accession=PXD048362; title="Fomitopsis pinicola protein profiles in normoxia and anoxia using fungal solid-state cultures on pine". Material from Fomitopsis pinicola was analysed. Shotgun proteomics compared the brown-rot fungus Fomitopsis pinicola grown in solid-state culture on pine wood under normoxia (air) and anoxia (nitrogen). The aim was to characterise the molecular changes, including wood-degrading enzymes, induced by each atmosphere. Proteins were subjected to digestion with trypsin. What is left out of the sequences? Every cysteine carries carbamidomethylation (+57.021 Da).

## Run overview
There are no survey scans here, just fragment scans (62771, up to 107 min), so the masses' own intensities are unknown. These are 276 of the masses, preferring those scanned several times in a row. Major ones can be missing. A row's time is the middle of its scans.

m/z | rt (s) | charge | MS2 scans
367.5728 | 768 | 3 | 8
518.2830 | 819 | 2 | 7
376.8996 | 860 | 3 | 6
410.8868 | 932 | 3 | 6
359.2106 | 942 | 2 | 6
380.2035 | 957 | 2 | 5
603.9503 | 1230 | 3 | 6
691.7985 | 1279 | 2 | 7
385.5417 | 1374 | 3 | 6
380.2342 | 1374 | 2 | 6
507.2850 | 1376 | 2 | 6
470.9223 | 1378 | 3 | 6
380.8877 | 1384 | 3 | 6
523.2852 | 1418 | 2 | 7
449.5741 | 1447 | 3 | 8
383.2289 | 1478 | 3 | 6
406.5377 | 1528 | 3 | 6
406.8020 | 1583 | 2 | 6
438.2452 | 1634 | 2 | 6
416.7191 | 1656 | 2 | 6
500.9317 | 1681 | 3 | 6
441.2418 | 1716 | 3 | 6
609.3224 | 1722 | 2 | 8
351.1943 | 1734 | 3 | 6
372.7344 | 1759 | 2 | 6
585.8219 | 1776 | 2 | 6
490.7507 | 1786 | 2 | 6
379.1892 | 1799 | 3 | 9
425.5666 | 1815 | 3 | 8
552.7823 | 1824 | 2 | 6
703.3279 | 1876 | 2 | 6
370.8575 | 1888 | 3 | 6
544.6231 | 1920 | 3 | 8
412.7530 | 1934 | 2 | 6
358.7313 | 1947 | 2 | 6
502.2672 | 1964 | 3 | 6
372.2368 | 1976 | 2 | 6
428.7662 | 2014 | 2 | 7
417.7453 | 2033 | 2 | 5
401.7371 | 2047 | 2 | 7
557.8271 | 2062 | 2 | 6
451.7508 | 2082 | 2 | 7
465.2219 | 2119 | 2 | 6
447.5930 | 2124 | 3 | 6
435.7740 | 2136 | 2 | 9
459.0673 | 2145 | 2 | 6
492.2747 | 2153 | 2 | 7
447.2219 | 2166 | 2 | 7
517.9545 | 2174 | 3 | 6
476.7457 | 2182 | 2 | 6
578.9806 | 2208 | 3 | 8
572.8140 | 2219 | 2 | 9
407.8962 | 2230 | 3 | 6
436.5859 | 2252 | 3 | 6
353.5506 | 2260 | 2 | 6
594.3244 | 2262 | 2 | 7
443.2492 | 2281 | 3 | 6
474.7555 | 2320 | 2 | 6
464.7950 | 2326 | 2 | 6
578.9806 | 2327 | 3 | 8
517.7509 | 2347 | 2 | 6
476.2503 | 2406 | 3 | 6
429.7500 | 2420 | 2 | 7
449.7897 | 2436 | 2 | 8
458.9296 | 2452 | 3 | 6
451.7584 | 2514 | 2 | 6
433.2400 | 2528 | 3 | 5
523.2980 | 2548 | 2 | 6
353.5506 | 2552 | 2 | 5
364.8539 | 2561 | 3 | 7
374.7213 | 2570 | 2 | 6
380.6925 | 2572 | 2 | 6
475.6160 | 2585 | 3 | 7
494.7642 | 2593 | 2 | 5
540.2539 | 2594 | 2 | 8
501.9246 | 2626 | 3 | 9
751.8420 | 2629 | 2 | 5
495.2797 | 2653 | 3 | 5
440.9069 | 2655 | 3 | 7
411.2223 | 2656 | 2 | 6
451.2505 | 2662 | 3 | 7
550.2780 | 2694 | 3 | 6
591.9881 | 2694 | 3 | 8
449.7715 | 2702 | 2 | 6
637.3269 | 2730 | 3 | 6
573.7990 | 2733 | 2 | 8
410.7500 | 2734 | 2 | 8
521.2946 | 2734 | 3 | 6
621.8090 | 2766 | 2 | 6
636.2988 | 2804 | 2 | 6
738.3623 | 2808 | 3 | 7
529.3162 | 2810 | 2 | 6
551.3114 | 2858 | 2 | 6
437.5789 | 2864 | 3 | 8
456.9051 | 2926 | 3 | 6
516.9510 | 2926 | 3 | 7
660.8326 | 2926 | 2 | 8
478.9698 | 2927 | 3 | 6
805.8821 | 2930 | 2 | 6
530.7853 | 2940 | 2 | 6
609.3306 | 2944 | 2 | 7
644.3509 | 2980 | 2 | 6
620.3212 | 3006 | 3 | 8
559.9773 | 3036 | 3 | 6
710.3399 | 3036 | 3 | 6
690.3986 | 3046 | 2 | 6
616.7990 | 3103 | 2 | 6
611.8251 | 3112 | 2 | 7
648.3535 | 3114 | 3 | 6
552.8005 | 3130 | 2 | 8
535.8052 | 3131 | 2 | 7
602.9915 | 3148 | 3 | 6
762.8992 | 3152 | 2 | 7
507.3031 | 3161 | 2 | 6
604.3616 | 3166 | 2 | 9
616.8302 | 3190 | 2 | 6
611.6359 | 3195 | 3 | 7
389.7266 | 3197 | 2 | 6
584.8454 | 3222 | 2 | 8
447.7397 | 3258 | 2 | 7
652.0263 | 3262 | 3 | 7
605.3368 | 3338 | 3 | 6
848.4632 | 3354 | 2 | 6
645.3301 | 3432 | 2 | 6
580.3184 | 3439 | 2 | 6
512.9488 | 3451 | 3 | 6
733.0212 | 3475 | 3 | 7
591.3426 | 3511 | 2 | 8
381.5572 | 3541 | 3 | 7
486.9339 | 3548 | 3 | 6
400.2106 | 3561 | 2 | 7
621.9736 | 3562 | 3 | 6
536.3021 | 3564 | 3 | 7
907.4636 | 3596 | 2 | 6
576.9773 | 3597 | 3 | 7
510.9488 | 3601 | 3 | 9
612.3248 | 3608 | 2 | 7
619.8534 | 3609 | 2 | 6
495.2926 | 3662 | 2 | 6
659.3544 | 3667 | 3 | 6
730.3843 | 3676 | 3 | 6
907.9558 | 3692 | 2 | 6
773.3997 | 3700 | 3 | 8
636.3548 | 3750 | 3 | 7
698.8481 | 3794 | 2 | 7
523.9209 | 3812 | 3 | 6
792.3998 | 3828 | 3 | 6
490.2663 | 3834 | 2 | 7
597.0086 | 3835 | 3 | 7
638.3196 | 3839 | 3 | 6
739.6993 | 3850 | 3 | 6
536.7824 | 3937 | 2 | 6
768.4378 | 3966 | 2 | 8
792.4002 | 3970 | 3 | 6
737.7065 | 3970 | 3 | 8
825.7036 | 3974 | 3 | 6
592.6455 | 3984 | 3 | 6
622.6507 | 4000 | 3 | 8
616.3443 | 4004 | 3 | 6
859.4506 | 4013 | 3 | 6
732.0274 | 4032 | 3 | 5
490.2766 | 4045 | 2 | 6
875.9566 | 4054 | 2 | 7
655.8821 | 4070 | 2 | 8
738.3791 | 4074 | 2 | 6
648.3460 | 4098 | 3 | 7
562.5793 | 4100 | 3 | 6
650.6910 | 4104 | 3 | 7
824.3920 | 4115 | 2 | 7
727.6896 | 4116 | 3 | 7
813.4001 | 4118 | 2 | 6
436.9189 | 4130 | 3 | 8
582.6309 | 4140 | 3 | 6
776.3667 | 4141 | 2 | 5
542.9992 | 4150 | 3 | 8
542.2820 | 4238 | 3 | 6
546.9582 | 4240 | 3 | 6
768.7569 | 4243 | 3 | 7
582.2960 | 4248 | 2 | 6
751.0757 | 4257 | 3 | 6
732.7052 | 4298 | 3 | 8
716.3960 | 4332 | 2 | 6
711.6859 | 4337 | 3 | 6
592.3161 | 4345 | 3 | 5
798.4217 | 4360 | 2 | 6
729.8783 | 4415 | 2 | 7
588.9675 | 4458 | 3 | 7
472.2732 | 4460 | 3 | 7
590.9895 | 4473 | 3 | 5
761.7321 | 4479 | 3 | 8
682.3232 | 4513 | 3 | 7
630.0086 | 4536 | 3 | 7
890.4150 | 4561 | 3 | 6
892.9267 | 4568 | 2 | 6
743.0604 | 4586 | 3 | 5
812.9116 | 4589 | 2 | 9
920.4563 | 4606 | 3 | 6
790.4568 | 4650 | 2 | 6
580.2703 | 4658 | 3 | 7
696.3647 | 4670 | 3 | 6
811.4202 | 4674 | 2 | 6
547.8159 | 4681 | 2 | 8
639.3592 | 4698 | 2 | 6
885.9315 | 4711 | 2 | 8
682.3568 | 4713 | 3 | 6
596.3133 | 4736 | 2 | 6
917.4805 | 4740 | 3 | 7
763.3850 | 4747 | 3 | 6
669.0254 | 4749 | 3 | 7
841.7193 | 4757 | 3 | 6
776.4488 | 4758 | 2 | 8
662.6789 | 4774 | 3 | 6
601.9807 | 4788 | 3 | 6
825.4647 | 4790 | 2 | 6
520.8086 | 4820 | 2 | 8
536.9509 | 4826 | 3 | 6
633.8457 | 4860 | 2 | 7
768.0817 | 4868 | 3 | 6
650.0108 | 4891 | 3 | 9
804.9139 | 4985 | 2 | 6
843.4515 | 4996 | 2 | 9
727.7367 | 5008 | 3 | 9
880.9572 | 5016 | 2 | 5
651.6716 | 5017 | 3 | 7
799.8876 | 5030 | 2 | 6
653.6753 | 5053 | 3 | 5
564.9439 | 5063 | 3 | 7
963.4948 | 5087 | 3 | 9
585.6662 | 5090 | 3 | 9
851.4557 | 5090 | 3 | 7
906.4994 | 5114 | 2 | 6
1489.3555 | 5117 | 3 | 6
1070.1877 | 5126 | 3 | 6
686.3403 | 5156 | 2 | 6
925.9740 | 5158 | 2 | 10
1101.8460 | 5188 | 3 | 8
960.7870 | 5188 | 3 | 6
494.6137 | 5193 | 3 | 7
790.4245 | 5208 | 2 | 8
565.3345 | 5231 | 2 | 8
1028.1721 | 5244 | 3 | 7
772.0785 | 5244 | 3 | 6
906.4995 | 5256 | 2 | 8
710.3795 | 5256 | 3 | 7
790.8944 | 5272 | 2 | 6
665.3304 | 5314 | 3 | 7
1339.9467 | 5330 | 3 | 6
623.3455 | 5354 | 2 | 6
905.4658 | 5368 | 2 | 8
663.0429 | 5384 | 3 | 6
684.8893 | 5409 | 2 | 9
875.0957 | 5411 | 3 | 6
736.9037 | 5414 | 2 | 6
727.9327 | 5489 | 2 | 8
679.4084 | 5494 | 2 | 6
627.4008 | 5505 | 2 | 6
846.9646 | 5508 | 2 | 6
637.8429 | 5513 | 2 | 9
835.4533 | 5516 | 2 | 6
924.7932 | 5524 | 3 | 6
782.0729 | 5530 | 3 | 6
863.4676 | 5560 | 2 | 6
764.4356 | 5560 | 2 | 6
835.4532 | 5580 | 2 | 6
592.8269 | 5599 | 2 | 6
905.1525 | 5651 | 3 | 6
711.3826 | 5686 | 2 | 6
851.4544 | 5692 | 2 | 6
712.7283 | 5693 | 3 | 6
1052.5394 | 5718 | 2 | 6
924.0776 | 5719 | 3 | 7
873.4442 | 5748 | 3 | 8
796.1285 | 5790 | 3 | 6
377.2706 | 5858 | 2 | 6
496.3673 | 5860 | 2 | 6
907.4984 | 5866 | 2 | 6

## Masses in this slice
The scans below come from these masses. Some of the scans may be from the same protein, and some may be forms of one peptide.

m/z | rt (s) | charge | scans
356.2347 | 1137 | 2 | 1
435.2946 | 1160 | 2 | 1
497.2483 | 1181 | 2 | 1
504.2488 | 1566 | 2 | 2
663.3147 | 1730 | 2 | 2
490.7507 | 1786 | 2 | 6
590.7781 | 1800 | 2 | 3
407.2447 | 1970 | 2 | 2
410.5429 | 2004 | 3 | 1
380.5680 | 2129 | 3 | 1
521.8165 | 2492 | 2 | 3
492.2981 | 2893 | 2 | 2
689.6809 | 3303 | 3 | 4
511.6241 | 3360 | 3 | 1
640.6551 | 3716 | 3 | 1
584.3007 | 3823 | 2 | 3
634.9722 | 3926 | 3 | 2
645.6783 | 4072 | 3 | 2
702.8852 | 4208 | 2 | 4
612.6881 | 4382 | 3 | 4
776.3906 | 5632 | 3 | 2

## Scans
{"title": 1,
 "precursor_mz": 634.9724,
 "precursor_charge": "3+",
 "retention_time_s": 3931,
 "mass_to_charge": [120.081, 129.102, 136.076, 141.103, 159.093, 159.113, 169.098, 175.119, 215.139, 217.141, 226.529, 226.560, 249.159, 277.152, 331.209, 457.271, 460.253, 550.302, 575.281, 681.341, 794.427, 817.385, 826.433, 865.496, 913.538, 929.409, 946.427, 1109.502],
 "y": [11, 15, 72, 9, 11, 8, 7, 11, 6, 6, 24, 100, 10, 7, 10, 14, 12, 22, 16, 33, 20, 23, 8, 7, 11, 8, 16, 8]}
Interpreted peaks: y1 +R at 175.119; y3 +VG at 331.209; y4 +E at 460.253; y5 +D at 575.281; y7 +NQ at 817.385; y8 +E at 946.427; y9 +Y at 1109.502; b5 at 550.302; b6 +M at 681.341; b7 +I at 794.427; y8-17 at 929.409; imm(Y) at 136.076
Proposed sequence: HLDLAMIYENQDEVGR (99%)

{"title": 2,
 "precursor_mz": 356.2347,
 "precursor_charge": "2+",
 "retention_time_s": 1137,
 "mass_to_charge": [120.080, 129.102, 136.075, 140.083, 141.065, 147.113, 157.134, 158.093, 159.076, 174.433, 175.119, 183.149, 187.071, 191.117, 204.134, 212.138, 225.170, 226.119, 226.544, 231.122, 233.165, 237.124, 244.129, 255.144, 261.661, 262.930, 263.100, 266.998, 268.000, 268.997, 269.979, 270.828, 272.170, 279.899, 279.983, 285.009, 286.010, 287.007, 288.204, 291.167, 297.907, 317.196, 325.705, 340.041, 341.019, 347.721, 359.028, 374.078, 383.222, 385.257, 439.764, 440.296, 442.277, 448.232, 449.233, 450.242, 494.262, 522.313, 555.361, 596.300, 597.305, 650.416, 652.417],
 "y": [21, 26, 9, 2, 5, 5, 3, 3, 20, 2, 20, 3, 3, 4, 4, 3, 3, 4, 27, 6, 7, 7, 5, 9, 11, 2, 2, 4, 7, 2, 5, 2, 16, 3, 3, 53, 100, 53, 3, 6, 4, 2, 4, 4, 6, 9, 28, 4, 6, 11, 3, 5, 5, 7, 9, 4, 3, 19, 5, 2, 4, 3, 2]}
Interpreted peaks: nothing assigned
Proposed sequence: no reliable match

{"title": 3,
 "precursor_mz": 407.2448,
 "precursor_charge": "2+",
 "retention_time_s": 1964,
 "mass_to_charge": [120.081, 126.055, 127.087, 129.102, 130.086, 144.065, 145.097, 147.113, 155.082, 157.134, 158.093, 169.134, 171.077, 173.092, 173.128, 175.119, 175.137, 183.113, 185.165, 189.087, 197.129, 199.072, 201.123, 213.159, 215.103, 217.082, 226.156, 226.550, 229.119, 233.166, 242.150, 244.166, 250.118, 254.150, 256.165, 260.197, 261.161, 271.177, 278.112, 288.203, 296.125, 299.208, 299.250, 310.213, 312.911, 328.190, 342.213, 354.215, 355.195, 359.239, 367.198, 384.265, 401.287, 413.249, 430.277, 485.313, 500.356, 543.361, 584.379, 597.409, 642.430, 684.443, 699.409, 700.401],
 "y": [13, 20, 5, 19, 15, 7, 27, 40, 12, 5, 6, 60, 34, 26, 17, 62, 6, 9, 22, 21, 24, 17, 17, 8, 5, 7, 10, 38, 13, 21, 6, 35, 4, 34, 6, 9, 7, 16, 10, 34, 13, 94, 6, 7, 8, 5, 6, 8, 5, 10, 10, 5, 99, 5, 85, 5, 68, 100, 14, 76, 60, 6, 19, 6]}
Interpreted peaks: y1 +R at 175.119; y2 +L at 288.203; y3 +L at 401.287; y4 +V at 500.356; y5 +P at 597.409; y5^2 at 299.208; y6 +S at 684.443; b2 +ES at 217.082; y1-17 at 158.093; y2-17 at 271.177; y3-17 at 384.265; b2-18 at 199.072; b3-18 at 296.125; a2 at 189.087; int. PVL at 310.213
Proposed sequence: ESPVLLR (95%)

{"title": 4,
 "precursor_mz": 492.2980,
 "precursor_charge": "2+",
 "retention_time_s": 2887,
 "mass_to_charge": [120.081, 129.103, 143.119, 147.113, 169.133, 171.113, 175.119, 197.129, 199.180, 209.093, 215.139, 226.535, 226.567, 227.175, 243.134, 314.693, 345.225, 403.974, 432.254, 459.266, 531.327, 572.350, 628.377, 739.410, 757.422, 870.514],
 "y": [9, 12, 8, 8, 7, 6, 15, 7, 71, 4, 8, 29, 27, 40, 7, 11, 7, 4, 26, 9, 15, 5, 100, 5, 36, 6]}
Interpreted peaks: y1 +R at 175.119; y3 +GI at 345.225; y4 +S at 432.254; y5 +V at 531.327; y6 +P at 628.377; y6^2 at 314.693; y7 +E at 757.422; y8 +L at 870.514; b2 +LL at 227.175; y7-18 at 739.410; a2 at 199.180; int. GI-28 at 143.119; int. PV-28 at 169.133; int. GI at 171.113; int. PV at 197.129; int. LE-28 at 215.139; int. LE at 243.134
Proposed sequence: LLEPVSGIR (99%)

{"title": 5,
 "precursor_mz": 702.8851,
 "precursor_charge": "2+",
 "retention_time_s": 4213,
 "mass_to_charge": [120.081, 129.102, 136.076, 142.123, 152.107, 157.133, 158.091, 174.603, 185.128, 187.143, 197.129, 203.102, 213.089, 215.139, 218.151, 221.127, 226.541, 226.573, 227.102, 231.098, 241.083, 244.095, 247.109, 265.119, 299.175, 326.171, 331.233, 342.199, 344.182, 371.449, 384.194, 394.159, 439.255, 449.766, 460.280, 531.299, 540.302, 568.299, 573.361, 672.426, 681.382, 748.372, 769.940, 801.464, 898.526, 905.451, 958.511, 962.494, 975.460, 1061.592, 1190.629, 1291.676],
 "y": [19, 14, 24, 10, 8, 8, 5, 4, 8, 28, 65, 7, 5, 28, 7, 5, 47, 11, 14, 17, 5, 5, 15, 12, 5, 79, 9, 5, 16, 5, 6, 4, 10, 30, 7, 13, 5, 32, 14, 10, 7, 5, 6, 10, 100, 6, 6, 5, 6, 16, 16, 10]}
Interpreted peaks: y2 +AK at 218.151; y3 +I at 331.233; y4 +E at 460.280; y5 +L at 573.361; y6 +V at 672.426; y7 +E at 801.464; y8 +P at 898.526; y8^2 at 449.766; y9 +Y at 1061.592; y9^2 at 531.299; y10 +E at 1190.629; y11 +T at 1291.676; b2 +LT at 215.139; b3 +E at 344.182; y1-18 at 129.102; b2-18 at 197.129; b3-18 at 326.171; a2 at 187.143; int. IA-28 at 157.133; int. IA at 185.128; int. TE-28 at 203.102; int. TE-18 at 213.089; int. PE at 227.102; int. TE at 231.098; int. TEY at 394.159; int. PEVL at 439.255; int. PEVLE at 568.299; int. PEVLEI at 681.382; imm(Y) at 136.076
Proposed sequence: LTEYPEVLEIAK (99%)

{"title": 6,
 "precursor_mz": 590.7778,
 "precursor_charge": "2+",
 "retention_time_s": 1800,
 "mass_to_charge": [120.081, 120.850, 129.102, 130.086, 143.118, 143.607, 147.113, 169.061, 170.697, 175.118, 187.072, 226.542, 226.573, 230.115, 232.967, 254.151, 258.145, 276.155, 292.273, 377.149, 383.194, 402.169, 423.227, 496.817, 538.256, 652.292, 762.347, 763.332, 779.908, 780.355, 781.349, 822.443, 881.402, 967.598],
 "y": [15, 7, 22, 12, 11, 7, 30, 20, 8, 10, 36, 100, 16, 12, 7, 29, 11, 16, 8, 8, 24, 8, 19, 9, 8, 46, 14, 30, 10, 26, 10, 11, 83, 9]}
Interpreted peaks: y1 +K at 147.113; y2 +E at 276.155; y3 +F at 423.227; y4 +D at 538.256; y5 +N at 652.292; y6 +Q at 780.355; y7 +T at 881.402; b2 +EG at 187.072; y1-18 at 129.102; y1-17 at 130.086; y2-18 at 258.145; y6-18 at 762.347; y6-17 at 763.332; b2-18 at 169.061; b4-18 at 383.194; int. TQ at 230.115; int. NDF at 377.149; imm(F) at 120.081
Proposed sequence: EGITQNDFEK (99%)

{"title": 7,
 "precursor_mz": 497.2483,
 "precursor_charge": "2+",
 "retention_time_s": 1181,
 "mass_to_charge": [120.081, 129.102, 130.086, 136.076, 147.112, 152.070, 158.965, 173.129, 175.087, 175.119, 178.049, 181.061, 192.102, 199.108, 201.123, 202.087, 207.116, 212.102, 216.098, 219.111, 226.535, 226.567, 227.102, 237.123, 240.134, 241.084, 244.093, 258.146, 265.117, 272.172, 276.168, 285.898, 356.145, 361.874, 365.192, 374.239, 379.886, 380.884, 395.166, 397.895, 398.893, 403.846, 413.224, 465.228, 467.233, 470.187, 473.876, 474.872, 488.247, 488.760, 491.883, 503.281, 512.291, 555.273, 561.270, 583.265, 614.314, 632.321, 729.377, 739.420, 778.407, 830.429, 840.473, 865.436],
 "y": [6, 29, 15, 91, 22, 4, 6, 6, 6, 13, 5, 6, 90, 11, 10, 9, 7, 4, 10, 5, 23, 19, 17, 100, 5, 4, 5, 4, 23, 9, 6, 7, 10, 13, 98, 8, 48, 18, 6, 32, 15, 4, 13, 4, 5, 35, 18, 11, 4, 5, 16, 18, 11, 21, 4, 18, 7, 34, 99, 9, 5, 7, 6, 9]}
Interpreted peaks: y1 +K at 147.112; y3 +NI at 374.239; y4 +E at 503.281; y5 +E at 632.321; y6 +P at 729.377; y6^2 at 365.192; y7 +T at 830.429; b2 +YT at 265.117; y1-18 at 129.102; y1-17 at 130.086; y5-18 at 614.314; a2 at 237.123; precursor-18^2 at 488.247; int. TP at 199.108; int. EN-28 at 216.098; int. PE at 227.102; int. EN at 244.093; int. PEE at 356.145; int. PEEN at 470.187; imm(Y) at 136.076
Proposed sequence: YTPEENIK (75%); else YTPEENLK (25%)

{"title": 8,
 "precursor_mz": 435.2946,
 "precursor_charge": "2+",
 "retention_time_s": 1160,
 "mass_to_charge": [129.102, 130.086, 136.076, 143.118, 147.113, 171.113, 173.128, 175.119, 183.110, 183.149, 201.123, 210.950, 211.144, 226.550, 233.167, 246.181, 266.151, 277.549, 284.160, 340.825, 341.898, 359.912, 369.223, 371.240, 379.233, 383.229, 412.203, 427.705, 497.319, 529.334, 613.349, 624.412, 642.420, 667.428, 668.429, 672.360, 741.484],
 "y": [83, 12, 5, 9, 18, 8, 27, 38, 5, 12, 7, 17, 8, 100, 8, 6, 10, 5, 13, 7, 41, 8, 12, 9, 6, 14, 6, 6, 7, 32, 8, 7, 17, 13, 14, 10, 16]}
Interpreted peaks: y1 +K at 147.113; y2 +V at 246.181; y5 +PSV at 529.334; y6 +I at 642.420; y7 +V at 741.484; b6 at 624.412; y1-18 at 129.102; y1-17 at 130.086; b2-17 at 211.144
Proposed sequence: KVIPSVVK (99%)

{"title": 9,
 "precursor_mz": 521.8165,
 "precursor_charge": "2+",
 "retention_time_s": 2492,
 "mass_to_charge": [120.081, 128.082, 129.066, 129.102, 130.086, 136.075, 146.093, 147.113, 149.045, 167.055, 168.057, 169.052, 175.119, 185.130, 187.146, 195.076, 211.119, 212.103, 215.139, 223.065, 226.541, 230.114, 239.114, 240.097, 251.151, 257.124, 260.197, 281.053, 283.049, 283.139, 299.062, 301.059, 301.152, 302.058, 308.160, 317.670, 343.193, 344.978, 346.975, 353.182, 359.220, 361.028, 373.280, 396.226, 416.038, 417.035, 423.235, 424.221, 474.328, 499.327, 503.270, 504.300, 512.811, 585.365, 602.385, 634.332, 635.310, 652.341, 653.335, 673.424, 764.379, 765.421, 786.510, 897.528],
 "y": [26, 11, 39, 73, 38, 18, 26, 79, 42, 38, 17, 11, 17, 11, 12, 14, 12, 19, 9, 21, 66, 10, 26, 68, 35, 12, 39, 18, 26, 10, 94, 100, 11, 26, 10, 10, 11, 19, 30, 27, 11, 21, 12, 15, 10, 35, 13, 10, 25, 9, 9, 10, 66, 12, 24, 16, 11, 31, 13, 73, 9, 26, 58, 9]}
Interpreted peaks: y1 +K at 147.113; y2 +L at 260.197; y3 +L at 373.280; y4 +T at 474.328; y5 +Q at 602.385; y6 +A at 673.424; y7 +L at 786.510; b2 +QQ at 257.124; y1-18 at 129.102; y1-17 at 130.086; y5-17 at 585.365; b2-18 at 239.114; b2-17 at 240.097; b3-17 at 353.182; b4-18 at 423.235; b4-17 at 424.221; b6-18 at 652.341; b7-18 at 765.421; precursor-18^2 at 512.811; int. AQT-18 at 283.139; int. AQT at 301.152
Proposed sequence: QQLAQTLLK (99%)

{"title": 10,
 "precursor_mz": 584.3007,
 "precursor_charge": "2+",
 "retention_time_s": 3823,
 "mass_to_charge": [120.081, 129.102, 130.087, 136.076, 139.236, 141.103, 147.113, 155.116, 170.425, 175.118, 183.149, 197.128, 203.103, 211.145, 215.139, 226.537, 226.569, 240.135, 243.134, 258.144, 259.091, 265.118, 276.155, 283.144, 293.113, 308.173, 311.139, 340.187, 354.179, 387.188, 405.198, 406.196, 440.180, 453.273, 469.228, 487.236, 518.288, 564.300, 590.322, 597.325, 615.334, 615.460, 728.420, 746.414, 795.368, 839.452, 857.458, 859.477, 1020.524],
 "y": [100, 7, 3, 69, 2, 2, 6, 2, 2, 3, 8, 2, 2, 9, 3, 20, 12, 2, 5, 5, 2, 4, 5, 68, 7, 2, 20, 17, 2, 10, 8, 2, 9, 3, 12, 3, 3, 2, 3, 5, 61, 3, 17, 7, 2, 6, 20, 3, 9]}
Interpreted peaks: y1 +K at 147.113; y2 +E at 276.155; y3 +E at 405.198; y5 +PL at 615.334; y5^2 at 308.173; y6 +L at 728.420; y7 +E at 857.458; y8 +Y at 1020.524; b2 +FY at 311.139; b3 +E at 440.180; y1-18 at 129.102; y1-17 at 130.087; y2-18 at 258.144; y3-18 at 387.188; y5-18 at 597.325; y7-18 at 839.452; a2 at 283.144; int. LP-28 at 183.149; int. LP at 211.145; int. EL-28 at 215.139; int. EL at 243.134; int. EE at 259.091; int. YE-28 at 265.118; int. YE at 293.113; int. ELP at 340.187; int. YEL at 406.196; int. ELPL at 453.273; int. PLEE at 469.228; imm(F) at 120.081; imm(Y) at 136.076
Proposed sequence: FYELPLEEK (99%)

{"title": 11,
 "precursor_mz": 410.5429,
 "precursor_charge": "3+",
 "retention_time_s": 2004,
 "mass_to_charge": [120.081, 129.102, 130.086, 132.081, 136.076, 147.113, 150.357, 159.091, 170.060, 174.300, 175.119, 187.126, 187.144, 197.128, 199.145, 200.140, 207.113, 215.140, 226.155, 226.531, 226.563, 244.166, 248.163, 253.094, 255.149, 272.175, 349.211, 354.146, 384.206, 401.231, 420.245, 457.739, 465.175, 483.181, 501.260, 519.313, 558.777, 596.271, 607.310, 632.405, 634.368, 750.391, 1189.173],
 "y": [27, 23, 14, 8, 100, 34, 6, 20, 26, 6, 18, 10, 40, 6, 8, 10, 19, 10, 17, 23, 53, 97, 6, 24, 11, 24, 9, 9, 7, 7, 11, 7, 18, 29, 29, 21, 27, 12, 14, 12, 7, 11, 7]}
Interpreted peaks: y1 +K at 147.113; y2 +P at 244.166; y5 +YNI at 634.368; b2 +DH at 253.094; b3 +T at 354.146; b4 +E at 483.181; b5 +I at 596.271; y1-18 at 129.102; y1-17 at 130.086; y2-18 at 226.155; b4-18 at 465.175; imm(Y) at 136.076
Proposed sequence: DHTEIYNIPK (99%)

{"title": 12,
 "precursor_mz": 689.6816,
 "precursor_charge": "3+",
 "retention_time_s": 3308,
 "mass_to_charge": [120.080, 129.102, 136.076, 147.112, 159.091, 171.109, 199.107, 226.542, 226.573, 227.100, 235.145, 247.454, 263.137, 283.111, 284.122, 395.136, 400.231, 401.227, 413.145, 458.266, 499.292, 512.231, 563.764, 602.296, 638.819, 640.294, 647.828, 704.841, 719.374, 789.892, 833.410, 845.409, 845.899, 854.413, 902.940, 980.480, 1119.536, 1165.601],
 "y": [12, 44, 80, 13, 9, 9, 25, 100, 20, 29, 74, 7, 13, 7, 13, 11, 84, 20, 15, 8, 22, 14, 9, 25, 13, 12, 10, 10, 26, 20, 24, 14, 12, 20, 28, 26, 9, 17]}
Interpreted peaks: y5 at 499.292; y7 +GY at 719.374; y8 +N at 833.410; y9 +F at 980.480; y11 +GK at 1165.601; y13^2 +DQ at 704.841; y15^2 +GL at 789.892; y16^2 +E at 854.413; y17^2 +P at 902.940; y17^3 at 602.296; b2 +YV at 263.137; y12-17^2 at 638.819; y16-18^2 at 845.409; y16-17^2 at 845.899; int. GL at 171.109; int. PE-28 at 199.107; int. PE at 227.100; int. PEG at 284.122; int. PEGLD at 512.231; imm(F) at 120.080; imm(Y) at 136.076
Proposed sequence: YVPEGLDQGKFNGYVPAGR (99%)

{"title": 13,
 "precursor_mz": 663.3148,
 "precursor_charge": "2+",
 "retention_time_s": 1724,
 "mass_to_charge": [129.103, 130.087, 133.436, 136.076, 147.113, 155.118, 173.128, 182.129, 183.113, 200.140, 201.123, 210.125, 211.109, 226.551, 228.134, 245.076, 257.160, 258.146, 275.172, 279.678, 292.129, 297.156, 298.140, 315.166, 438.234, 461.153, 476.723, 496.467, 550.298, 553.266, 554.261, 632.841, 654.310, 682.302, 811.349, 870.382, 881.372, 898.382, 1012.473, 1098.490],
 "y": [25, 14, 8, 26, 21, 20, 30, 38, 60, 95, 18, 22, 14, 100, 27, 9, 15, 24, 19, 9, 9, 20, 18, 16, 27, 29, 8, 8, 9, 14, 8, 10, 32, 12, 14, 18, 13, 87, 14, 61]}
Interpreted peaks: y1 +K at 147.113; y2 +Q at 275.172; y3 +Y at 438.234; y4 +D at 553.266; y5 +E at 682.302; y6 +E at 811.349; y7 +S at 898.382; y9 +SL at 1098.490; b2 +QV at 228.134; b3 +S at 315.166; y1-18 at 129.103; y1-17 at 130.087; y2-18 at 257.160; y2-17 at 258.146; b2-18 at 210.125; b2-17 at 211.109; b3-18 at 297.156; b3-17 at 298.140; b8-18 at 870.382; a2 at 200.140; precursor-18^2 at 654.310; int. SL-28 at 173.128; int. SL-18 at 183.113; int. SL at 201.123; int. ED at 245.076; int. YQ at 292.129; int. SEED at 461.153; imm(Y) at 136.076
Proposed sequence: QVSLSEEDYQK (99%)

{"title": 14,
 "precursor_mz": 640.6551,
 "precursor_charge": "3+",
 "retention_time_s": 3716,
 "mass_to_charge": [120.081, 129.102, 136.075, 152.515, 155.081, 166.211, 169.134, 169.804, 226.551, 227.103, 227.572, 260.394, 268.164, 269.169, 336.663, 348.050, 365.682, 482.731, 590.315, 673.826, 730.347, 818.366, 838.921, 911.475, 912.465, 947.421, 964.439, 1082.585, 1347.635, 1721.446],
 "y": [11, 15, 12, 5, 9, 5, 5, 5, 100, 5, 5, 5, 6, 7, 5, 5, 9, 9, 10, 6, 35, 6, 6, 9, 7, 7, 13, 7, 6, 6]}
Interpreted peaks: y6 at 730.347; y6^2 at 365.682; b9 at 964.439; b9^2 at 482.731; y1-18 at 129.102; b8-18 at 818.366; b9-17 at 947.421; int. LPG at 268.164; imm(F) at 120.081
Proposed sequence: GDSKFETAQILPGWNEK (60%)

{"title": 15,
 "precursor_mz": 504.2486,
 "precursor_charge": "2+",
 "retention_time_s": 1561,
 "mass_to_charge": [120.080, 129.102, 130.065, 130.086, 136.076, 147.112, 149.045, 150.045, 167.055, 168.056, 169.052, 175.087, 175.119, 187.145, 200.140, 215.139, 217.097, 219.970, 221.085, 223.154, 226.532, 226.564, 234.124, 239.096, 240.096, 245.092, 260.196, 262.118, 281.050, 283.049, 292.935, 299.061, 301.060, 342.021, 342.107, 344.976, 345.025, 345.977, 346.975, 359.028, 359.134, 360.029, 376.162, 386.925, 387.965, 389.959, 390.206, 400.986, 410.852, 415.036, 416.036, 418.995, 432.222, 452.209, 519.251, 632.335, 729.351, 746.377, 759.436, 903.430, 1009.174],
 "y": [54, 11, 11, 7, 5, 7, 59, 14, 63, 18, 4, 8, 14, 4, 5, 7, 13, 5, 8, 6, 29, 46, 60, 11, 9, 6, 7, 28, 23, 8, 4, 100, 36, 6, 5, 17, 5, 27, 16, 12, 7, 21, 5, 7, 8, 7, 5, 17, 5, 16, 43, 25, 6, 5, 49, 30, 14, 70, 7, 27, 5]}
Interpreted peaks: y1 +R at 175.119; y3 +QE at 432.222; y4 +S at 519.251; y5 +I at 632.335; y6 +N at 746.377; b2 +NF at 262.118; b3 +N at 376.162; y6-17 at 729.351; b2-17 at 245.092; b3-17 at 359.134; a2 at 234.124; imm(F) at 120.080
Proposed sequence: NFNISQER (99%)

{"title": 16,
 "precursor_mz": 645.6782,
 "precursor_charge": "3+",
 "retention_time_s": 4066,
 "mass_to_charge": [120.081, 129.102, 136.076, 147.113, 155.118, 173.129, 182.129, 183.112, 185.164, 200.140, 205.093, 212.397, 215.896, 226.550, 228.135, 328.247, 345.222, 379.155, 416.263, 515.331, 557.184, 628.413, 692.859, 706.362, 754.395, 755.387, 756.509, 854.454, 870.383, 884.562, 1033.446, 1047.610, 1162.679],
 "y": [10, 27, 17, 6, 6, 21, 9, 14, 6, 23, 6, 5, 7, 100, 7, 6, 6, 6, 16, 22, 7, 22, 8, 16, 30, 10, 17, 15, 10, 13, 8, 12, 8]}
Against scan 13, this peptide measures about 609.40 Da heavier. Shared peaks include that scan's b2. Shifted by that mass: scan 13's y1 to 756.509 (y7 here), y2 to 884.562 (y8 here), y4 to 1162.679 (y10 here).
Interpreted peaks: y3 +LGR at 345.222; y4 +A at 416.263; y5 +V at 515.331; y6 +L at 628.413; y7 +K at 756.509; y8 +Q at 884.562; y10 +DY at 1162.679; y13^2 +SEE at 754.395; y15^2 +SL at 854.454; b2 +QV at 228.135; b8-18 at 870.383; b9-18 at 1033.446; a2 at 200.140; imm(Y) at 136.076
Proposed sequence: QVSLSEEDYQKLVALGR (99%)

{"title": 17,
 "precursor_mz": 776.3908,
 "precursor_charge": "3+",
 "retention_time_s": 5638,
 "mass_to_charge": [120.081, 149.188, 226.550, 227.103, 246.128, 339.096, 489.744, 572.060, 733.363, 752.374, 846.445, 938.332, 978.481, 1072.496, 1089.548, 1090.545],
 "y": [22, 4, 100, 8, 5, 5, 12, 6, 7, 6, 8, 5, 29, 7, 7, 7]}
Interpreted peaks: y6 at 752.374; y8 +PE at 978.481; y8^2 at 489.744; b6 at 733.363; b7 +I at 846.445; b9 +QD at 1089.548; b9-17 at 1072.496; int. PE at 227.103; imm(F) at 120.081; b9 M+1 at 1090.545
Proposed sequence: QEHPQIIQDFLPEIEEFSK (90%)

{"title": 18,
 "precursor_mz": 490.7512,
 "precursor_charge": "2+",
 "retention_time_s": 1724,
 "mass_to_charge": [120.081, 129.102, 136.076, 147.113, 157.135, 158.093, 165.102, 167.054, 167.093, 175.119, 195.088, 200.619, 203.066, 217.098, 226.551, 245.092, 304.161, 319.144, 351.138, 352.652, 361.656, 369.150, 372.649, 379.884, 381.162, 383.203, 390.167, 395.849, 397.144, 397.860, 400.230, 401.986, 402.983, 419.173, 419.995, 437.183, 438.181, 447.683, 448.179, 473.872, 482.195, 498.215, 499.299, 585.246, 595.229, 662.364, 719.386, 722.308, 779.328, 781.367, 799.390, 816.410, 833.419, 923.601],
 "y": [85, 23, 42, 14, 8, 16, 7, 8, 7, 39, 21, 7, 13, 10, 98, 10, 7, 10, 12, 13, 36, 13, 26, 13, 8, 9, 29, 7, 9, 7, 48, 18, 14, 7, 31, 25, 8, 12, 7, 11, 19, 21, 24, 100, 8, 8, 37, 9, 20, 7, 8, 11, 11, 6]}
Against scan 12, the neutral mass is about 1086.54 Da lighter. Shared peaks include that scan's y5, y7 and y8.
Interpreted peaks: y1 +R at 175.119; y4 +PAG at 400.230; y4^2 at 200.619; y5 +V at 499.299; y6 +Y at 662.364; y7 +G at 719.386; y8 +N at 833.419; b3 +FNG at 319.144; y1-17 at 158.093; y4-17 at 383.203; y8-17 at 816.410; b2-17 at 245.092; imm(F) at 120.081; imm(Y) at 136.076
Proposed sequence: FNGYVPAGR (99%)

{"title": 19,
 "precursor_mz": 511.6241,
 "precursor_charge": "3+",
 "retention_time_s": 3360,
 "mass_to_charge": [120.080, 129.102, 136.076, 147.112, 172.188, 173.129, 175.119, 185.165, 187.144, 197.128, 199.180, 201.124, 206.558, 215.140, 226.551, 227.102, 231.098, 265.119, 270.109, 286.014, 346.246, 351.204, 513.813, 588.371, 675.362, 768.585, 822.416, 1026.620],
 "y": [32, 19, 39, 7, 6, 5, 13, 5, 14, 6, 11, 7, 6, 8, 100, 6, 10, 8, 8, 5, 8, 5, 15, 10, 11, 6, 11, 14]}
Against scan 5, this peptide measures about 128.09 Da heavier. Shared peaks include scan 5's b2. Shifted by that mass, divided by the ion's charge: scan 5's y2 to 346.246 (y3 here), y4 to 588.371 (y5 here), y8 to 1026.620 (y9 here), y8^2 to 513.813 (y9^2 here).
Interpreted peaks: y1 +K at 147.112; y3 +AK at 346.246; y5 +EI at 588.371; y9 at 1026.620; y9^2 at 513.813; b2 +LT at 215.140; y1-18 at 129.102; b2-18 at 197.128; a2 at 187.144; imm(Y) at 136.076
Proposed sequence: LTEYPEVLEIAKK (90%)

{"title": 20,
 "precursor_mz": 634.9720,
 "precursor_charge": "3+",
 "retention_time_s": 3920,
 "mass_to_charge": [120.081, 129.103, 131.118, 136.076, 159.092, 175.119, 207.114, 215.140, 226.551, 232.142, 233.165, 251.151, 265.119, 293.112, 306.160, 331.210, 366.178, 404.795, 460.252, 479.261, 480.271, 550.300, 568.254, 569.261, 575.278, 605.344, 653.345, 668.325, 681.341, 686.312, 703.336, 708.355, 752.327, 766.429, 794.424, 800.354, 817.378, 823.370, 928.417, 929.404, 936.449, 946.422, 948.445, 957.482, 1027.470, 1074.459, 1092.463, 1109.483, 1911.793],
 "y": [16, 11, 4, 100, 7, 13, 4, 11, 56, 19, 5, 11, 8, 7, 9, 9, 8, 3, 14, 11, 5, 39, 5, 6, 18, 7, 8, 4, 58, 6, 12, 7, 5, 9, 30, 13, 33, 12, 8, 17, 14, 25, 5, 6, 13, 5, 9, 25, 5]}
The same precursor as scan 1 and at about the same time. Shared peaks include scan 1's b7, y1, y3, y4, y5, y7, y8 and y9.
Interpreted peaks: y1 +R at 175.119; y2 +G at 232.142; y3 +V at 331.210; y4 +E at 460.252; y5 +D at 575.278; y6 +Q at 703.336; y7 +N at 817.378; y8 +E at 946.422; y9 +Y at 1109.483; b2 +HL at 251.151; b3 +D at 366.178; b4 +L at 479.261; b5 +A at 550.300; b6 +M at 681.341; b7 +I at 794.424; b8 +Y at 957.482; y6-17 at 686.312; y7-17 at 800.354; y8-18 at 928.417; y8-17 at 929.404; y9-17 at 1092.463; a6 at 653.345; a7 at 766.429; int. YE-28 at 265.119; int. YE at 293.112; imm(Y) at 136.076
Proposed sequence: HLDLAMIYENQDEVGR (99%)

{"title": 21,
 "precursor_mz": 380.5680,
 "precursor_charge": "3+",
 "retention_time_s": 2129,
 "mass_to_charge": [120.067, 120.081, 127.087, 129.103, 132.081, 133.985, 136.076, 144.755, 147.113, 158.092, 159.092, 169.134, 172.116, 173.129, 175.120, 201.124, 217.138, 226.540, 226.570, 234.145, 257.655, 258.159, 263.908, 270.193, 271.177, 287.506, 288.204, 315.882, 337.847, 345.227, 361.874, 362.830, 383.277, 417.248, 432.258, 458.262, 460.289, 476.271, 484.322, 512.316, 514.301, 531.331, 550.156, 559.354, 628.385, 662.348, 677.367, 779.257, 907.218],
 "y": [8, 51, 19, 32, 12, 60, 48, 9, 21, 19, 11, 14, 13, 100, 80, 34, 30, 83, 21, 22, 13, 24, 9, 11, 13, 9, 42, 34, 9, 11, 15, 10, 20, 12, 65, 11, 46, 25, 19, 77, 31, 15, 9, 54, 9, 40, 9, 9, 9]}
Relative to scan 4, this peptide measures about 156.10 Da heavier. Shared peaks include that scan's y1, y3, y4, y5 and y6. Shifted by that mass: that scan's b2 to 383.277 (b3 here).
Interpreted peaks: y1 +R at 175.120; y2 +I at 288.204; y3 +G at 345.227; y4 +S at 432.258; y5 +V at 531.331; y6 +P at 628.385; b2 +RL at 270.193; b3 +L at 383.277; b4 +E at 512.316; y1-17 at 158.092; y2-17 at 271.177; y5-17 at 514.301; y5-17^2 at 257.655; b2-17^2 at 127.087
Proposed sequence: RLLEPVSGIR (99%)

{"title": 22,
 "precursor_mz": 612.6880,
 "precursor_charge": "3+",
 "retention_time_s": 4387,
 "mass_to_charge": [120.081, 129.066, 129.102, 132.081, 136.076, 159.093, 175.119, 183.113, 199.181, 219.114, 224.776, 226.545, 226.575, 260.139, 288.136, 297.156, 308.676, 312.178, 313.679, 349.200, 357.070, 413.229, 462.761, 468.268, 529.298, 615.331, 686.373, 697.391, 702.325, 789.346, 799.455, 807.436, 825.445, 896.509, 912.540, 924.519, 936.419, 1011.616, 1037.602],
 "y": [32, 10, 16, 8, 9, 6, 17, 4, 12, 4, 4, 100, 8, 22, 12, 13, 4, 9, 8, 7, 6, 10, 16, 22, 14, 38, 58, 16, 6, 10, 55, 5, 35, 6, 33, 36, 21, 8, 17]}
Interpreted peaks: nothing assigned
Proposed sequence: unidentified

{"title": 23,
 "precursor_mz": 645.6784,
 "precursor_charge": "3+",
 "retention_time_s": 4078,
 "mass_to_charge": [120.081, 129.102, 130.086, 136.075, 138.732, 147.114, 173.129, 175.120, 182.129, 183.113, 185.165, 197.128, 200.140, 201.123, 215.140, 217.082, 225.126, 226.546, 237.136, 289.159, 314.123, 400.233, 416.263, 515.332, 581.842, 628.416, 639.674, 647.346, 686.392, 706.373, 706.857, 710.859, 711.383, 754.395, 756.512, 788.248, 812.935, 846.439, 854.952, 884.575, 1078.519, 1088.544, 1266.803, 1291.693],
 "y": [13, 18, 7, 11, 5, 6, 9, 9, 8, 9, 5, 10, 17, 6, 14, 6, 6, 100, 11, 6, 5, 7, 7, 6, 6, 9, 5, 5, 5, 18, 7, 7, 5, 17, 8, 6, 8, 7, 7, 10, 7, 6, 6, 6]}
Same precursor as scan 16 and at about the same time. Shared peaks include that scan's y4, y5, y6, y7, y8 and y13^2.
Interpreted peaks: y1 +R at 175.120; y4 +ALG at 416.263; y5 +V at 515.332; y6 +L at 628.416; y7 +K at 756.512; y8 +Q at 884.575; y13^2 at 754.395; b12^2 at 710.859; a2 at 200.140; precursor-18^3 at 639.674; imm(Y) at 136.075
Proposed sequence: QVSLSEEDYQKLVALGR (99%)

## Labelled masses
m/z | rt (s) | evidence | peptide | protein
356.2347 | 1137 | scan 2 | unknown | -
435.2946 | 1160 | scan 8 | KVIPSVVK | NADP-dependent oxidoreductase domain-containing protein (S8EC24)
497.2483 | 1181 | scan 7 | YTPEENIK (I or L uncertain) | Fe2OG dioxygenase domain-containing protein (S8FWI8)
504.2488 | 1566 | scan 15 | NFNISQER | Fe2OG dioxygenase domain-containing protein (S8FWI8)
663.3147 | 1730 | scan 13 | QVSLSEEDYQK | NADP-dependent oxidoreductase domain-containing protein (S8EC24)
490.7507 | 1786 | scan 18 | FNGYVPAGR | Fe2OG dioxygenase domain-containing protein (S8FWI8)
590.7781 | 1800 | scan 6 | EGITQNDFEK | Fe2OG dioxygenase domain-containing protein (S8FWI8)
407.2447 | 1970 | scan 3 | ESPVLLR | Fe2OG dioxygenase domain-containing protein (S8FWI8)
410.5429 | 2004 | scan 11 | DHTEIYNIPK | Fe2OG dioxygenase domain-containing protein (S8FWI8)
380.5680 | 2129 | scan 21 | RLLEPVSGIR | Fe2OG dioxygenase domain-containing protein (S8FWI8)
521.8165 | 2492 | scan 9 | QQLAQTLLK | Fe2OG dioxygenase domain-containing protein (S8FWI8)
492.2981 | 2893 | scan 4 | LLEPVSGIR | Fe2OG dioxygenase domain-containing protein (S8FWI8)
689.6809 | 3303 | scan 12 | YVPEGLDQGKFNGYVPAGR | Fe2OG dioxygenase domain-containing protein (S8FWI8)
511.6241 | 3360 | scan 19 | LTEYPEVLEIAKK | NADP-dependent oxidoreductase domain-containing protein (S8EC24)
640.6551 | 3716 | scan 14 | GDSKFETAQILPGWNEK (uncertain) | Fe2OG dioxygenase domain-containing protein (S8FWI8), if the peptide is right
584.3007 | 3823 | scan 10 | FYELPLEEK | Fe2OG dioxygenase domain-containing protein (S8FWI8)
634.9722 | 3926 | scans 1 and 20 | HLDLAMIYENQDEVGR | NADP-dependent oxidoreductase domain-containing protein (S8EC24)
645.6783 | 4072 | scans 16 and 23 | QVSLSEEDYQKLVALGR | NADP-dependent oxidoreductase domain-containing protein (S8EC24)
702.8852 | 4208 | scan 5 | LTEYPEVLEIAK | NADP-dependent oxidoreductase domain-containing protein (S8EC24)
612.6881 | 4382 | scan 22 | unknown | -
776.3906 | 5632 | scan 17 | QEHPQIIQDFLPEIEEFSK | Fe2OG dioxygenase domain-containing protein (S8FWI8)

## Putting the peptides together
- Scans 1, 5, 8, 13, 16, 19, 20 and 23: 6 peptides of NADP-dependent oxidoreductase domain-containing protein (FOMPIDRAFT_1022858, S8EC24, Fomitopsis schrenkii). These scans cover residues 44-59, 63-70, 229-241 and 277-293 of its 329 residues.
- Scans 3, 4, 6, 7, 9, 10, 11, 12, 15, 17, 18 and 21: 12 peptides of Fe2OG dioxygenase domain-containing protein (FOMPIDRAFT_1111223, S8FWI8, Fomitopsis schrenkii). These scans cover residues 41-49, 61-68, 79-87, 90-128, 135-153, 200-207 and 308-324 of its 381 residues. Scan 14 may belong here too.